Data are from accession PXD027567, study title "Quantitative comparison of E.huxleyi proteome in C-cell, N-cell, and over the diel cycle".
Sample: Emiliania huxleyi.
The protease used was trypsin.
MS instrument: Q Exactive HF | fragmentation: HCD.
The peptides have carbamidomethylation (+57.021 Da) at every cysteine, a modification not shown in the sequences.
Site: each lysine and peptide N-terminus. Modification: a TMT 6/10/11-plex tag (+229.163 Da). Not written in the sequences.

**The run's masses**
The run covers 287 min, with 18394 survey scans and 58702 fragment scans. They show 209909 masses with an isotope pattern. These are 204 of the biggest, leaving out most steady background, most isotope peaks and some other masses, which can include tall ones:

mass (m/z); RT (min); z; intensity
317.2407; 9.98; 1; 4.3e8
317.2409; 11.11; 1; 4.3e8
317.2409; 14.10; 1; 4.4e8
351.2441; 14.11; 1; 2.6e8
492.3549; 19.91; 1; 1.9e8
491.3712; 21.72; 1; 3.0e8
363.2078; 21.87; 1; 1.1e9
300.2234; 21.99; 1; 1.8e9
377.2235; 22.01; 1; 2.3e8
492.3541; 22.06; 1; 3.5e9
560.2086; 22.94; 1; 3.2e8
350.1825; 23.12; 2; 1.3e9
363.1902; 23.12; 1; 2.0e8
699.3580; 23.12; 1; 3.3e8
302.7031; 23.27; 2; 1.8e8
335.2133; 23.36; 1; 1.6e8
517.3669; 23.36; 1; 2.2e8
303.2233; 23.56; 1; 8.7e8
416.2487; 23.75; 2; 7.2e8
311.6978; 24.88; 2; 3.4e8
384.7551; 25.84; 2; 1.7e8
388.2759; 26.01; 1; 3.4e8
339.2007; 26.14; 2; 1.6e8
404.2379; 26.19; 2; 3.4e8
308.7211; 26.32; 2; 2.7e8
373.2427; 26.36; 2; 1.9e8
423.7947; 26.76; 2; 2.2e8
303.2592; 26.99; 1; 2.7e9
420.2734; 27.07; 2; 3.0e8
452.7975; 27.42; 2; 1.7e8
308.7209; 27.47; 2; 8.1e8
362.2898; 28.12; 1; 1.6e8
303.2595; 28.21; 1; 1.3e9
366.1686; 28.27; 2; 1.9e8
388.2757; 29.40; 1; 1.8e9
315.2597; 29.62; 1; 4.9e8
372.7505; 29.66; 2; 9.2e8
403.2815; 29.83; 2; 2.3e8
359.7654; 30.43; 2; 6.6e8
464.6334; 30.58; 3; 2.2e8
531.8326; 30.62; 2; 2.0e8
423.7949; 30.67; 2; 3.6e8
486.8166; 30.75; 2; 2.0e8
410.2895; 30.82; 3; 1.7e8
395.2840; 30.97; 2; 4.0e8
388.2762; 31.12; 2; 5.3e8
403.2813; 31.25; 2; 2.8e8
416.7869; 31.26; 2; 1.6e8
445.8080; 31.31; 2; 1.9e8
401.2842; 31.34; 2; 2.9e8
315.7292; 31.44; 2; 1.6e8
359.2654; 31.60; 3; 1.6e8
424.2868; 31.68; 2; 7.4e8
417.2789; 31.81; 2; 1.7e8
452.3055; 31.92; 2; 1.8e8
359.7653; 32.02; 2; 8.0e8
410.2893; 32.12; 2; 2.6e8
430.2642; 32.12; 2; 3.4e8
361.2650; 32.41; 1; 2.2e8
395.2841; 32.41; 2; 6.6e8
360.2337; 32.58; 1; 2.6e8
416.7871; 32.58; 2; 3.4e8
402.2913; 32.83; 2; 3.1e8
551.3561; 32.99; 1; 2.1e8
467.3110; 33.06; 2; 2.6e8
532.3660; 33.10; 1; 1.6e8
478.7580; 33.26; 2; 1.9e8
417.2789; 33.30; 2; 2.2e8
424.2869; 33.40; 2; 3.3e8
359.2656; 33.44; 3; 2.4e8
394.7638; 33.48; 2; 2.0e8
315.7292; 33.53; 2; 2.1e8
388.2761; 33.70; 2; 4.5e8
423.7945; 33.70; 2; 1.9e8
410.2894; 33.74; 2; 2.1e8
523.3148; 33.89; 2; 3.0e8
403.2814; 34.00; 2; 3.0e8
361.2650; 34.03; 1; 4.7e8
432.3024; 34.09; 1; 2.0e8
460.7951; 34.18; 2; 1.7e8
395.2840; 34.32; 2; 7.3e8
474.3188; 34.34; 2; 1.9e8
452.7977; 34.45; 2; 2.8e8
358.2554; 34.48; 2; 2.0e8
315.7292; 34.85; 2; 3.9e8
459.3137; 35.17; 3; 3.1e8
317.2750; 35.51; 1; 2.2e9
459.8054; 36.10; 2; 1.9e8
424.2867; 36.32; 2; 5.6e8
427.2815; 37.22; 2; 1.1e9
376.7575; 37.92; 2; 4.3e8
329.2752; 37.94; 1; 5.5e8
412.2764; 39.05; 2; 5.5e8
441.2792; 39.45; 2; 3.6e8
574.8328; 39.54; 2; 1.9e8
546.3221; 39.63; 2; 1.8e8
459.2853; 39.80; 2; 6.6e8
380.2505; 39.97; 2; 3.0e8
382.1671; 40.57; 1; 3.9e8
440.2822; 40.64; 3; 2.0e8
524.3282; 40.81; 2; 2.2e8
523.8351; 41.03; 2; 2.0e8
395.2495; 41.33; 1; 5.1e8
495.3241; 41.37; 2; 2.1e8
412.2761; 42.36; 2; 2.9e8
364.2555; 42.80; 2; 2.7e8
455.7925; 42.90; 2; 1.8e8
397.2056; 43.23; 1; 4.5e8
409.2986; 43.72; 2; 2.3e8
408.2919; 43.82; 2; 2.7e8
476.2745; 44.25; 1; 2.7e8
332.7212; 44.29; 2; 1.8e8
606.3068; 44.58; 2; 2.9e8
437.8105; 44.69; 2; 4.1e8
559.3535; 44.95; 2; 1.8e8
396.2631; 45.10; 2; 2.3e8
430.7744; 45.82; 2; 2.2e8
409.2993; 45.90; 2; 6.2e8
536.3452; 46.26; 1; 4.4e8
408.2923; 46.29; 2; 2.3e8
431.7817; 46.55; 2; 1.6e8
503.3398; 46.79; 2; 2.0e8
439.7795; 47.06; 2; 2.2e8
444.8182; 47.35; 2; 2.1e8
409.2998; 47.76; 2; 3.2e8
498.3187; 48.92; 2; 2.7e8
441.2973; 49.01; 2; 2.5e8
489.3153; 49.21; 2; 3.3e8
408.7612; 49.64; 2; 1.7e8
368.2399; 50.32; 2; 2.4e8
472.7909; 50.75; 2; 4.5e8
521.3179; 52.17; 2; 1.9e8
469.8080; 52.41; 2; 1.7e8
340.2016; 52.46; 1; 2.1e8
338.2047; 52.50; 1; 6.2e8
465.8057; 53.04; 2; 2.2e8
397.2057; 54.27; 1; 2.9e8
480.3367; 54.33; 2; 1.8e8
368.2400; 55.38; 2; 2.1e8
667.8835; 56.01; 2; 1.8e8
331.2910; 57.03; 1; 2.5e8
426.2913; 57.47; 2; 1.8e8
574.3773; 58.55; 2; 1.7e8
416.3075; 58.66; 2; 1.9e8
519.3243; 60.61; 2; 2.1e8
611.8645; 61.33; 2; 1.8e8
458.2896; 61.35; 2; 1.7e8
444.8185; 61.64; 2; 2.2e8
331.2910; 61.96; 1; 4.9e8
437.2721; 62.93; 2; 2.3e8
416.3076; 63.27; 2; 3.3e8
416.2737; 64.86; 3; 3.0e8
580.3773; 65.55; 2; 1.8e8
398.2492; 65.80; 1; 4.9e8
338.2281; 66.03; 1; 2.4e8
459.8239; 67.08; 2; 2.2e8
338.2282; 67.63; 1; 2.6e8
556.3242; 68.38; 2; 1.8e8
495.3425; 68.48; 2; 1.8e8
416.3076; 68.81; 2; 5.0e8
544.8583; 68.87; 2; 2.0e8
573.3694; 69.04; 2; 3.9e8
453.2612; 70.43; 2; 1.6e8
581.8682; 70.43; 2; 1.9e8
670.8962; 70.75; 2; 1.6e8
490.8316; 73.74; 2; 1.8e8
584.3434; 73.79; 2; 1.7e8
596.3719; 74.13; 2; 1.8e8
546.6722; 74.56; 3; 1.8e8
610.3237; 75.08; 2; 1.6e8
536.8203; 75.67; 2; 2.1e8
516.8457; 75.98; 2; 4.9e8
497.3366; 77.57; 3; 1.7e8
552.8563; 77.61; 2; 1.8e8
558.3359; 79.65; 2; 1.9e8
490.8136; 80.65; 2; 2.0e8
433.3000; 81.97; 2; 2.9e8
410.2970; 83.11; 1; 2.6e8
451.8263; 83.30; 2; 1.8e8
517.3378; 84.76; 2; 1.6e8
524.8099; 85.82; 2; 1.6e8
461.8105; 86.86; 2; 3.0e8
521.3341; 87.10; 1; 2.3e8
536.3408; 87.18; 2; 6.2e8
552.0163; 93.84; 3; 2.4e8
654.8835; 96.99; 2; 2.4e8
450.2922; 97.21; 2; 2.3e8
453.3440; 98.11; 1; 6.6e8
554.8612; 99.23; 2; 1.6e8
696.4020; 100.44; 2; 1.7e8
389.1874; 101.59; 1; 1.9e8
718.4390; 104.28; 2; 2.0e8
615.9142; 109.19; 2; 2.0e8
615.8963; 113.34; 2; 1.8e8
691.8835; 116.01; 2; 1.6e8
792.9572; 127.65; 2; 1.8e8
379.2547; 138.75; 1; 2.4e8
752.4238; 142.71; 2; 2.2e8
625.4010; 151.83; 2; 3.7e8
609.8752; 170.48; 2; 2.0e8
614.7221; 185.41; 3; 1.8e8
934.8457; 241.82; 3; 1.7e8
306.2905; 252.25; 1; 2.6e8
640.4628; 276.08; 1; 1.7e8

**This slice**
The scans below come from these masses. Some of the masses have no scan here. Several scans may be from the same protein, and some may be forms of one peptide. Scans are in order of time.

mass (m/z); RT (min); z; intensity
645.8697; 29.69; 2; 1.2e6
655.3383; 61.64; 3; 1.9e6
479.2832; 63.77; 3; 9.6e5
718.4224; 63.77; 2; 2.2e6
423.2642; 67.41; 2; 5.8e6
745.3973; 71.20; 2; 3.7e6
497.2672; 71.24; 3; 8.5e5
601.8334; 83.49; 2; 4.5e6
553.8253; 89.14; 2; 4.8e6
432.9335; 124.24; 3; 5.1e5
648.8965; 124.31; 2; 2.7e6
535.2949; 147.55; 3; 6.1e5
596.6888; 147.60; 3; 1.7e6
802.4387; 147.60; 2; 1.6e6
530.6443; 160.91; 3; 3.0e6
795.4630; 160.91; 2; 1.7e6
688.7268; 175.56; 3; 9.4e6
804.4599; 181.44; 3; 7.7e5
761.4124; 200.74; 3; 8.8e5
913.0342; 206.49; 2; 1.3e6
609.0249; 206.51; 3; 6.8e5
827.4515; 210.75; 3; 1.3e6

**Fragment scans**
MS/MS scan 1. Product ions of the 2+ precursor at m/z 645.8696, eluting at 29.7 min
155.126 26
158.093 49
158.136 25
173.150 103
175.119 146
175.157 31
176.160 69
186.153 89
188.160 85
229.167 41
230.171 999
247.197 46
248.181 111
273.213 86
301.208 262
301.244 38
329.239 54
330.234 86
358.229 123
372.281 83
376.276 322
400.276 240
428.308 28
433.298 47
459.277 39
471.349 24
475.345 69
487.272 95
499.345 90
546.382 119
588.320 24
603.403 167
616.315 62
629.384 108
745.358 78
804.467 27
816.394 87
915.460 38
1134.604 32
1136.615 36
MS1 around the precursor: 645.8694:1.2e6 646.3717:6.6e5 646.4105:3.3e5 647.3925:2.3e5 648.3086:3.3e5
Annotated peaks:
| m/z | ion |
|---|---|
| 376.28 | y1 |
| 475.35 | y2 |
| 546.38 | y3 |
| 804.47 | y5 |
| 358.23 | b1 |
| 487.27 | b2 |
| 616.32 | b3 |
| 745.36 | b4 |
| 816.39 | b5 |
| 915.46 | b6 |
| 330.23 | a1 |
| 459.28 | a2 |
| 588.32 | a3 |
| 230.17 | intact tag |
Assignment: QEEEAVK
Certainty: 99%

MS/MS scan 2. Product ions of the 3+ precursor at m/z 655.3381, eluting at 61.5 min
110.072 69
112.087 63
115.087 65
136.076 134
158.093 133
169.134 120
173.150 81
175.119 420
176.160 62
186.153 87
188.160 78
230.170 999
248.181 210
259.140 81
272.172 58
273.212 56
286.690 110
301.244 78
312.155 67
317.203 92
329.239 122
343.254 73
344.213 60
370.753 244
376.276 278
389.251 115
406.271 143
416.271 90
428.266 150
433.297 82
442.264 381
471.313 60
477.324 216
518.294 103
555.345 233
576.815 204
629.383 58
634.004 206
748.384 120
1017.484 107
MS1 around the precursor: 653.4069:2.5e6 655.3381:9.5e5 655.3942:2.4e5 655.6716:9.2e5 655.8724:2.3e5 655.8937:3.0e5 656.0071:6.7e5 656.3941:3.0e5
Annotated peaks:
| m/z | ion |
|---|---|
| 175.12 | y1 |
| 389.25 | y3 |
| 518.29 | y4 |
| 748.38 | y6 |
| 329.24 | b1 |
| 416.27 | b2 |
| 286.69 | b3^2 |
| 442.26 | b6^2 |
| 158.09 | y1-NH3 |
| 259.14 | y2-NH3 |
| 1017.48 | y9-CH4SO |
| 555.35 | b3-NH3 |
| 301.24 | a1 |
| 634.00 | parent-CH4SO^3 |
| 312.16 | int(PVD) |
| 112.09 | immonium R-NH3 |
| 230.17 | intact tag |
Assignment: VSRPVDM[Oxidation]ADTEELTR
Certainty: 99%

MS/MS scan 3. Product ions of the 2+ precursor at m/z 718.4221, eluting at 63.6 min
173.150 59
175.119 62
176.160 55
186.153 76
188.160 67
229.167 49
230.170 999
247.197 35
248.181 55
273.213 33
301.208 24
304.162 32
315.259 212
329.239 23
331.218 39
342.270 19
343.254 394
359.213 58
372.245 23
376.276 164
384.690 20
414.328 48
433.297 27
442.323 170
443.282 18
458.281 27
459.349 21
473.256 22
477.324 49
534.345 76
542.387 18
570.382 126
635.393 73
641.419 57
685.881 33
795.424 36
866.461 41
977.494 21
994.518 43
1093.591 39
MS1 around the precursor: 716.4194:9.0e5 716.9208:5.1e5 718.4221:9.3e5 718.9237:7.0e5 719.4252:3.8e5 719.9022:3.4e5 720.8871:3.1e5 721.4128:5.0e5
Annotated peaks:
| m/z | ion |
|---|---|
| 376.28 | y1 |
| 477.32 | y2 |
| 534.35 | y3 |
| 635.39 | y4 |
| 795.42 | y5 |
| 866.46 | y6 |
| 994.52 | y7 |
| 1093.59 | y8 |
| 343.25 | b1 |
| 442.32 | b2 |
| 570.38 | b3 |
| 641.42 | b4 |
| 977.49 | y7-NH3 |
| 315.26 | a1 |
| 414.33 | a2 |
| 542.39 | a3 |
| 230.17 | intact tag |
Assignment: LVQACTGTK
Certainty: 99%

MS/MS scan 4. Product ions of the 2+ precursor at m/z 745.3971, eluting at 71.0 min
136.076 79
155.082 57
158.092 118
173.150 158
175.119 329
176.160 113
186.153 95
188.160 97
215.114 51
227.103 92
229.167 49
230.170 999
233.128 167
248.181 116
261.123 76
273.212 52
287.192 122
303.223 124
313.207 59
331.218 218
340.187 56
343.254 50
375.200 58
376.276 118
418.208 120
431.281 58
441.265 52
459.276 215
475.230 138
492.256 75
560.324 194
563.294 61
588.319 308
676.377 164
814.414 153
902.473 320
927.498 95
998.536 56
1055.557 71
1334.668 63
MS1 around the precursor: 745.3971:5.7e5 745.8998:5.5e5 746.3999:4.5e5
Annotated peaks:
| m/z | ion |
|---|---|
| 175.12 | y1 |
| 492.26 | y4 |
| 563.29 | y5 |
| 676.38 | y6 |
| 902.47 | y8 |
| 331.22 | b1 |
| 459.28 | b2 |
| 588.32 | b3 |
| 814.41 | b5 |
| 927.50 | b6 |
| 998.54 | b7 |
| 1055.56 | b8 |
| 158.09 | y1-NH3 |
| 418.21 | y3-NH3 |
| 475.23 | y4-NH3 |
| 441.27 | b2-H2O |
| 303.22 | a1 |
| 431.28 | a2 |
| 560.32 | a3 |
| 155.08 | int(GP) |
| 227.10 | int(EP) |
| 233.13 | int(PY-CO) |
| 261.12 | int(PY) |
| 340.19 | int(PEL) |
| 136.08 | immonium Y |
| 230.17 | intact tag |
Assignment: TQEPELAGPYR
Certainty: 99%

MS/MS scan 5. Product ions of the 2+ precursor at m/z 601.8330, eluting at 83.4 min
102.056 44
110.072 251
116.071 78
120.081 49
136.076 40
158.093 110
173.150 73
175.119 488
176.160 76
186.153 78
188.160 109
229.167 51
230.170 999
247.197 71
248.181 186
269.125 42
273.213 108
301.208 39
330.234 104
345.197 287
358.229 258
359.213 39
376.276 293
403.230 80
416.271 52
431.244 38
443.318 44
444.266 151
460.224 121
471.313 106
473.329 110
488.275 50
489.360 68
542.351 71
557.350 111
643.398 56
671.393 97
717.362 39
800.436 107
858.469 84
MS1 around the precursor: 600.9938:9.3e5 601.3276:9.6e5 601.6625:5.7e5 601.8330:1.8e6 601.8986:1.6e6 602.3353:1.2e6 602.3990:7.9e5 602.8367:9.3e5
Annotated peaks:
| m/z | ion |
|---|---|
| 175.12 | y1 |
| 403.23 | y3 |
| 858.47 | y7 |
| 345.20 | b1 |
| 444.27 | b2 |
| 557.35 | b3 |
| 671.39 | b4 |
| 800.44 | b5 |
| 158.09 | y1-NH3 |
| 416.27 | a2 |
| 643.40 | a4 |
| 102.06 | immonium E |
| 230.17 | intact tag |
Assignment: DVLNEVER
Certainty: 99%

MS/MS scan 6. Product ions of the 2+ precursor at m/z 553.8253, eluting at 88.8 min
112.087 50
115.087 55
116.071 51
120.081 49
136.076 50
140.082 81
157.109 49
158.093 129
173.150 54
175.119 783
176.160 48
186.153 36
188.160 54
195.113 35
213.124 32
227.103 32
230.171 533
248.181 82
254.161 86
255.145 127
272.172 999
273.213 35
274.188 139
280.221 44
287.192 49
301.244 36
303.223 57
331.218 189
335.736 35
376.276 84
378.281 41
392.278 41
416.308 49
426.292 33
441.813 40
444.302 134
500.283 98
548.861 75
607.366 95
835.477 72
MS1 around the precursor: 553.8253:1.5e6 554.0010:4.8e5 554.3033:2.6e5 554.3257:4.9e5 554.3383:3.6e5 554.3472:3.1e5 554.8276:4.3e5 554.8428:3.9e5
Annotated peaks:
| m/z | ion |
|---|---|
| 175.12 | y1 |
| 272.17 | y2 |
| 500.28 | y4 |
| 331.22 | b1 |
| 444.30 | b2 |
| 607.37 | b3 |
| 835.48 | b5 |
| 157.11 | y1-H2O |
| 158.09 | y1-NH3 |
| 254.16 | y2-H2O |
| 255.15 | y2-NH3 |
| 426.29 | b2-H2O |
| 303.22 | a1 |
| 416.31 | a2 |
| 112.09 | immonium R-NH3 |
| 136.08 | immonium Y |
| 230.17 | intact tag |
Assignment: TIYLDPR
Certainty: 65%

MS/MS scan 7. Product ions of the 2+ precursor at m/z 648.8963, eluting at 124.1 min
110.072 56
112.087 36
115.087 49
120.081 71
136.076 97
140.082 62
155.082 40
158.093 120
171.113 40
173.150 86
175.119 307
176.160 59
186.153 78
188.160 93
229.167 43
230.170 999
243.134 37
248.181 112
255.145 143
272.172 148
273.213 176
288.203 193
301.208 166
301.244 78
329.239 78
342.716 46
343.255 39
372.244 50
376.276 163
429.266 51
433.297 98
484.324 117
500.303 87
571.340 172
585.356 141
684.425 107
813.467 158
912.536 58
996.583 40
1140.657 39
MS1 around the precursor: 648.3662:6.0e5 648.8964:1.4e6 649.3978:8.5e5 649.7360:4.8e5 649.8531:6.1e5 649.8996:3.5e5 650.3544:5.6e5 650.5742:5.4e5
Annotated peaks:
| m/z | ion |
|---|---|
| 175.12 | y1 |
| 272.17 | y2 |
| 484.32 | y4 |
| 996.58 | y10 |
| 301.21 | b1 |
| 372.24 | b2 |
| 429.27 | b3 |
| 500.30 | b4 |
| 571.34 | b5 |
| 684.43 | b6 |
| 813.47 | b7 |
| 912.54 | b8 |
| 158.09 | y1-NH3 |
| 255.15 | y2-NH3 |
| 273.21 | a1 |
| 243.13 | int(LE) |
| 112.09 | immonium R-NH3 |
| 230.17 | intact tag |
Assignment: AAGAALEVIPR
Certainty: 99%

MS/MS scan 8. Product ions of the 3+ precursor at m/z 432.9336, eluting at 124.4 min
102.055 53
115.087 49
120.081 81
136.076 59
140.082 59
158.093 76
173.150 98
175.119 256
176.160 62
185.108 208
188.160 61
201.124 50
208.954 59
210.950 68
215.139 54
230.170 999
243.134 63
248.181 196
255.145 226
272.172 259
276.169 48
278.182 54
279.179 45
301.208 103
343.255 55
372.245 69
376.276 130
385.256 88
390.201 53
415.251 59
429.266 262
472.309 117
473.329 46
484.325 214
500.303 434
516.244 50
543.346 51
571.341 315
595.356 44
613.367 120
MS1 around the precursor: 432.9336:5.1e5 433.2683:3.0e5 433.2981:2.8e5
Same neutral mass as scan 7, at another charge and at about the same time. The peaks in common include scan 7's b1, b2, b3, b4, b5, y1, y2 and y4.
Annotated peaks:
| m/z | ion |
|---|---|
| 175.12 | y1 |
| 272.17 | y2 |
| 385.26 | y3 |
| 484.33 | y4 |
| 613.37 | y5 |
| 301.21 | b1 |
| 372.25 | b2 |
| 429.27 | b3 |
| 500.30 | b4 |
| 571.34 | b5 |
| 158.09 | y1-NH3 |
| 255.15 | y2-NH3 |
| 595.36 | y5-H2O |
| 472.31 | a4 |
| 543.35 | a5 |
| 215.14 | int(LE-CO) |
| 243.13 | int(LE) |
| 102.06 | immonium E |
| 230.17 | intact tag |
Assignment: AAGAALEVIPR
Certainty: 99%

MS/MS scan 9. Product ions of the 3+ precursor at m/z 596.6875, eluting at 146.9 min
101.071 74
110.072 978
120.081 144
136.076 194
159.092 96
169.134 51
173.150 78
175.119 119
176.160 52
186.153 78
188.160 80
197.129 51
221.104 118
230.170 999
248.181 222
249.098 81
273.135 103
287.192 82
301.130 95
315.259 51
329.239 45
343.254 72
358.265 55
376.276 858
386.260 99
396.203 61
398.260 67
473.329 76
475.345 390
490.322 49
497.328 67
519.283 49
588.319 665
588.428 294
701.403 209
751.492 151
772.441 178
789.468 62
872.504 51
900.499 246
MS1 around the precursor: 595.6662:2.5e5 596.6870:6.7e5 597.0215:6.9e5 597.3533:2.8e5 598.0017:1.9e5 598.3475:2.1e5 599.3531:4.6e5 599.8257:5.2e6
Annotated peaks:
| m/z | ion |
|---|---|
| 376.28 | y1 |
| 475.35 | y2 |
| 588.43 | y3 |
| 751.49 | y4 |
| 287.19 | b1 |
| 386.26 | b2 |
| 588.32 | b4 |
| 701.40 | b5 |
| 772.44 | b6 |
| 900.50 | b7 |
| 519.28 | b8^2 |
| 358.27 | a2 |
| 872.50 | a7 |
| 273.14 | int(HY-CO) |
| 301.13 | int(HY) |
| 101.07 | immonium Q |
| 110.07 | immonium H |
| 136.08 | immonium Y |
| 230.17 | intact tag |
Assignment: GVSDLAQHYLVK
Certainty: 99%

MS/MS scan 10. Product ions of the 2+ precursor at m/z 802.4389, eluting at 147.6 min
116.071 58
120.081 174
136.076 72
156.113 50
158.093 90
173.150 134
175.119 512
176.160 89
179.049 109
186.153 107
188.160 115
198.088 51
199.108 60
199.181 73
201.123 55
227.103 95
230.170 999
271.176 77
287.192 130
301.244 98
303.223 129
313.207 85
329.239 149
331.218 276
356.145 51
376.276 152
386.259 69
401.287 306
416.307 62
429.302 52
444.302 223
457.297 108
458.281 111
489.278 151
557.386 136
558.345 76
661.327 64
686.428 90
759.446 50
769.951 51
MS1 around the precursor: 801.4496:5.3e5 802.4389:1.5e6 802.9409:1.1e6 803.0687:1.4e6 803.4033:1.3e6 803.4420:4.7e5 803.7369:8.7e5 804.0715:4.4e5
Annotated peaks:
| m/z | ion |
|---|---|
| 175.12 | y1 |
| 401.29 | y3 |
| 331.22 | b1 |
| 444.30 | b2 |
| 557.39 | b3 |
| 686.43 | b4 |
| 158.09 | y1-NH3 |
| 271.18 | y2-NH3 |
| 303.22 | a1 |
| 416.31 | a2 |
| 230.17 | intact tag |
Assignment: TLLENCGADIIR
Certainty: 99%

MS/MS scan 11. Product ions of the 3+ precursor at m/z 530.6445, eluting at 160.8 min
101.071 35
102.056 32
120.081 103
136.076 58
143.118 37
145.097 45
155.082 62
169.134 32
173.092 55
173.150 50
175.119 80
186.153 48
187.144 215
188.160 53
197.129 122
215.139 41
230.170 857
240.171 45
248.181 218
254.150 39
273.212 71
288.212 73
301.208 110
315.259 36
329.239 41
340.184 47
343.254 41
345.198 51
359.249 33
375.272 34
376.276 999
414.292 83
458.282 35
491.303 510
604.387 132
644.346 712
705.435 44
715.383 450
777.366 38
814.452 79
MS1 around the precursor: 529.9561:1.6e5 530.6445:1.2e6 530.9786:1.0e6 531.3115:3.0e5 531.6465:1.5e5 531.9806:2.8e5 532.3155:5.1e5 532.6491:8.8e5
Annotated peaks:
| m/z | ion |
|---|---|
| 376.28 | y1 |
| 491.30 | y2 |
| 604.39 | y3 |
| 705.44 | y4 |
| 301.21 | b1 |
| 414.29 | b2 |
| 644.35 | b4 |
| 715.38 | b5 |
| 814.45 | b6 |
| 359.25 | y1-NH3 |
| 273.21 | a1 |
| 145.10 | int(AT-CO) |
| 155.08 | int(AT-H2O) |
| 173.09 | int(AT) |
| 187.14 | int(TL-CO) |
| 197.13 | int(TL-H2O) |
| 215.14 | int(TL) |
| 230.17 | intact tag |
Assignment: ALDDAVATLDK
Certainty: 99%

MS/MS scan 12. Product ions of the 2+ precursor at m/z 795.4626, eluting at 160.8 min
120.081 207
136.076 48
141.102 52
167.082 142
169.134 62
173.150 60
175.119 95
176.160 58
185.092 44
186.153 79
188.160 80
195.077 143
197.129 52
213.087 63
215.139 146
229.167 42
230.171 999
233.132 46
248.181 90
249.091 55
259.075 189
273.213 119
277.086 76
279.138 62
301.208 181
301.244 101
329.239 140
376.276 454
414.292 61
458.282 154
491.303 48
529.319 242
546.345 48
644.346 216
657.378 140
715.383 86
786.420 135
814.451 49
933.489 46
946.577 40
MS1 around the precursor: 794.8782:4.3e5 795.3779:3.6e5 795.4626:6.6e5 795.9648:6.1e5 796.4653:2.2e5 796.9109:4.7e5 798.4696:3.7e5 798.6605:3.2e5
The same neutral mass as scan 11, in a different charge state and at about the same time. The peaks in common include scan 11's b1, b2, b4, b5, b6, y1 and y2.
Annotated peaks:
| m/z | ion |
|---|---|
| 376.28 | y1 |
| 491.30 | y2 |
| 946.58 | y7 |
| 301.21 | b1 |
| 414.29 | b2 |
| 529.32 | b3 |
| 644.35 | b4 |
| 715.38 | b5 |
| 814.45 | b6 |
| 273.21 | a1 |
| 230.17 | intact tag |
Assignment: ALDDAVATLDK
Certainty: 99%

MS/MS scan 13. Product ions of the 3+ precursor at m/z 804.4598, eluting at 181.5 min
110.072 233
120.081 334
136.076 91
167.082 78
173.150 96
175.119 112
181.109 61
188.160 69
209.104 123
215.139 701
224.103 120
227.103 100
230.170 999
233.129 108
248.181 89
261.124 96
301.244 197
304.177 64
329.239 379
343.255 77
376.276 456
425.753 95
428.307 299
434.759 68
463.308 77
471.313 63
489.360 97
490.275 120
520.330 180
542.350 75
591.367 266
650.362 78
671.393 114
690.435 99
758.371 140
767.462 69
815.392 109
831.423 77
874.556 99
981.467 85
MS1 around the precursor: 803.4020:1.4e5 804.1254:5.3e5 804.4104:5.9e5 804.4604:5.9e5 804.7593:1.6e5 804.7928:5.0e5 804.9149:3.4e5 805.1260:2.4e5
Annotated peaks:
| m/z | ion |
|---|---|
| 376.28 | y1 |
| 463.31 | y2 |
| 520.33 | y3 |
| 591.37 | y4 |
| 690.44 | y5 |
| 874.56 | y7 |
| 329.24 | b1 |
| 428.31 | b2 |
| 767.46 | b7 |
| 301.24 | a1 |
| 110.07 | immonium H |
| 230.17 | intact tag |
Assignment: VVPGGGATEM[Oxidation]AIAHALVAGSK as its M+1 isotope
Certainty: 85%

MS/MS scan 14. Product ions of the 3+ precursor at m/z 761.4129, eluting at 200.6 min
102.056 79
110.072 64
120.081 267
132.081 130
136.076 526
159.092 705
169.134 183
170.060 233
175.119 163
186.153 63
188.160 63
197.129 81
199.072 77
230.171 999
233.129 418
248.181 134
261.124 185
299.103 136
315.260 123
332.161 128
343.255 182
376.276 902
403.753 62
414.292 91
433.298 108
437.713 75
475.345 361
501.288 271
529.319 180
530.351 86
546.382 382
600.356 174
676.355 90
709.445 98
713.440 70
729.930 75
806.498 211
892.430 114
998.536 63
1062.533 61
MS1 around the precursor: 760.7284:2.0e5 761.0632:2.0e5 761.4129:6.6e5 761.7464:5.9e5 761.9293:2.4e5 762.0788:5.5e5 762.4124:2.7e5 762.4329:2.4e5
Annotated peaks:
| m/z | ion |
|---|---|
| 376.28 | y1 |
| 475.35 | y2 |
| 546.38 | y3 |
| 709.45 | y4 |
| 806.50 | y5 |
| 403.75 | y5^2 |
| 343.26 | b1 |
| 414.29 | b2 |
| 529.32 | b3 |
| 676.36 | b4 |
| 892.43 | b6 |
| 1062.53 | b8 |
| 998.54 | b8-CH4SO |
| 315.26 | a1 |
| 233.13 | int(PY-CO) |
| 261.12 | int(PY) |
| 332.16 | int(PYA) |
| 102.06 | immonium E |
| 136.08 | immonium Y |
| 159.09 | immonium W |
| 230.17 | intact tag |
Assignment: LADM[Oxidation]SELGVWEPYAVK
Certainty: 99%

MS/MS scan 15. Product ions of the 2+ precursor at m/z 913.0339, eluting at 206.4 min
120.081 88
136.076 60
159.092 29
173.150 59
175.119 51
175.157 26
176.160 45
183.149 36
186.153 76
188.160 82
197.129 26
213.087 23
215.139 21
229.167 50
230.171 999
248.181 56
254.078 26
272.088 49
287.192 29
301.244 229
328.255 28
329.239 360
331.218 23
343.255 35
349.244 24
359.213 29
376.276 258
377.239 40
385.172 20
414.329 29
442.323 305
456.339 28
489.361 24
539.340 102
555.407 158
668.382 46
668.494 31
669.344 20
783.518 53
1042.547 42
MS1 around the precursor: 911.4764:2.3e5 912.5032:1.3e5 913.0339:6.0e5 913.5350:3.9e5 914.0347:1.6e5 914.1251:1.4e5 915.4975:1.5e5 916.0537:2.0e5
Annotated peaks:
| m/z | ion |
|---|---|
| 376.28 | y1 |
| 539.34 | y2 |
| 668.38 | y3 |
| 1042.55 | y6 |
| 329.24 | b1 |
| 442.32 | b2 |
| 555.41 | b3 |
| 668.49 | b4 |
| 783.52 | b5 |
| 301.24 | a1 |
| 414.33 | a2 |
| 197.13 | int(TL-H2O) |
| 215.14 | int(TL) |
| 136.08 | immonium Y |
| 230.17 | intact tag |
Assignment: VLLLDCTLEYK
Certainty: 99%

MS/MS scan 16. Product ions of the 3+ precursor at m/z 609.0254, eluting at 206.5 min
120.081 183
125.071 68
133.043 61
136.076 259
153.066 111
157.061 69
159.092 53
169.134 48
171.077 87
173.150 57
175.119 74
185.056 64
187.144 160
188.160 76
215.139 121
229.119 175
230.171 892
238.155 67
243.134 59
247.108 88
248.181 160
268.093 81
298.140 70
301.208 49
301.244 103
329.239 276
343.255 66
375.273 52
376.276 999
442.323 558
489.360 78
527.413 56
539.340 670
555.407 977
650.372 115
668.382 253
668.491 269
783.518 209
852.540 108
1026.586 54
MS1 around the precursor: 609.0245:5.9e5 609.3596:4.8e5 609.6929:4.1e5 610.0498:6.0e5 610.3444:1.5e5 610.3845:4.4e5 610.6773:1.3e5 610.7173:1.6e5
Same neutral mass as scan 15, at another charge and at about the same time. Recurring here: scan 15's b1, b2, b3, b4, b5, y1, y2 and y3.
Annotated peaks:
| m/z | ion |
|---|---|
| 376.28 | y1 |
| 539.34 | y2 |
| 668.38 | y3 |
| 329.24 | b1 |
| 442.32 | b2 |
| 555.41 | b3 |
| 668.49 | b4 |
| 783.52 | b5 |
| 650.37 | y3-H2O |
| 1026.59 | b7-H2O |
| 301.24 | a1 |
| 527.41 | a3 |
| 187.14 | int(TL-CO) |
| 215.14 | int(TL) |
| 229.12 | int(LD) |
| 243.13 | int(LE) |
| 133.04 | immonium C(cam) |
| 136.08 | immonium Y |
| 230.17 | intact tag |
Assignment: VLLLDCTLEYK
Certainty: 99%

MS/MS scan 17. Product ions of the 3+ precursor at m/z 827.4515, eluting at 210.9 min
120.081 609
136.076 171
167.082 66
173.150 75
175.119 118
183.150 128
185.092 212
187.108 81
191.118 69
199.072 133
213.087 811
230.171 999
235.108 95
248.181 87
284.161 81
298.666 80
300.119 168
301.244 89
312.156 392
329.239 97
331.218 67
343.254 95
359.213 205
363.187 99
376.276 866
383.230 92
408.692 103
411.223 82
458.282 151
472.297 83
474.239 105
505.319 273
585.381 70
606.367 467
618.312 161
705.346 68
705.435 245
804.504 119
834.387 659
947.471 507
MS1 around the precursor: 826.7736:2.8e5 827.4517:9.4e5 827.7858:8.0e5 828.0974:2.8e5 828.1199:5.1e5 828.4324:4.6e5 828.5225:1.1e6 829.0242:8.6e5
Annotated peaks:
| m/z | ion |
|---|---|
| 376.28 | y1 |
| 505.32 | y2 |
| 606.37 | y3 |
| 705.44 | y4 |
| 804.50 | y5 |
| 359.21 | b1 |
| 458.28 | b2 |
| 618.31 | b3 |
| 705.35 | b4 |
| 834.39 | b5 |
| 947.47 | b6 |
| 331.22 | a1 |
| 167.08 | int(SP-H2O) |
| 185.09 | int(SP) |
| 213.09 | int(PD) |
| 235.11 | int(FS) |
| 300.12 | int(SPD) |
| 312.16 | int(PDV) |
| 411.22 | int(PDVV) |
| 120.08 | immonium F |
| 230.17 | intact tag |
Assignment: EVCSEIIAFSPDVVVTEK
Certainty: 99%

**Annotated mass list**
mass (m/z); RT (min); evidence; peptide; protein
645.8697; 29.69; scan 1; QEEEAVK; T-complex protein 1 subunit gamma (A0A7S3WLS7)
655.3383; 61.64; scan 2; VSRPVDM[Oxidation]ADTEELTR; T-complex protein 1 subunit gamma (A0A7S3WLS7)
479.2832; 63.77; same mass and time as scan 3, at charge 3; LVQACTGTK; T-complex protein 1 subunit gamma (A0A7S3WLS7)
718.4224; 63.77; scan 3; LVQACTGTK; T-complex protein 1 subunit gamma (A0A7S3WLS7)
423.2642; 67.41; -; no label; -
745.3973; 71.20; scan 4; TQEPELAGPYR; T-complex protein 1 subunit gamma (A0A7S3WLS7)
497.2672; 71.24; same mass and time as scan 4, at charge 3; TQEPELAGPYR; T-complex protein 1 subunit gamma (A0A7S3WLS7)
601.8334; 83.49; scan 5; DVLNEVER; T-complex protein 1 subunit gamma (A0A7S3WLS7)
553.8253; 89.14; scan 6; TIYLDPR (uncertain); T-complex protein 1 subunit gamma (A0A7S3WLS7), if the peptide is right
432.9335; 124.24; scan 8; AAGAALEVIPR; T-complex protein 1 subunit gamma (A0A7S3WLS7)
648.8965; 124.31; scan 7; AAGAALEVIPR; T-complex protein 1 subunit gamma (A0A7S3WLS7)
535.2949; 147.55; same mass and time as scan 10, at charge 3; TLLENCGADIIR; T-complex protein 1 subunit gamma (A0A7S3WLS7)
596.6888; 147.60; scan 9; GVSDLAQHYLVK; T-complex protein 1 subunit gamma (A0A7S3WLS7)
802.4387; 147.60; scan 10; TLLENCGADIIR; T-complex protein 1 subunit gamma (A0A7S3WLS7)
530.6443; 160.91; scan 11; ALDDAVATLDK; T-complex protein 1 subunit gamma (A0A7S3WLS7)
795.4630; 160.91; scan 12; ALDDAVATLDK; T-complex protein 1 subunit gamma (A0A7S3WLS7)
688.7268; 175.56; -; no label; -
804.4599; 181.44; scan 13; VVPGGGATEM[Oxidation]AIAHALVAGSK as its M+1 isotope; T-complex protein 1 subunit gamma (A0A7S3WLS7)
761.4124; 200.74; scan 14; LADM[Oxidation]SELGVWEPYAVK; T-complex protein 1 subunit gamma (A0A7S3WLS7)
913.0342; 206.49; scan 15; VLLLDCTLEYK; T-complex protein 1 subunit gamma (A0A7S3WLS7)
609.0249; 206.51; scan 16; VLLLDCTLEYK; T-complex protein 1 subunit gamma (A0A7S3WLS7)
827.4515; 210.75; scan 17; EVCSEIIAFSPDVVVTEK; T-complex protein 1 subunit gamma (A0A7S3WLS7)

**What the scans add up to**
- Scans 1, 2, 3, 4, 5, 7, 8, 9, 10, 11, 12, 13, 14, 15, 16 and 17: 13 peptides of T-complex protein 1 subunit gamma (EHUX00137_LOCUS27321, A0A7S3WLS7). These scans cover residues 149-183, 258-268, 290-326, 402-409, 427-481 and 507-522 of its 573 residues. Scan 6 may belong here too.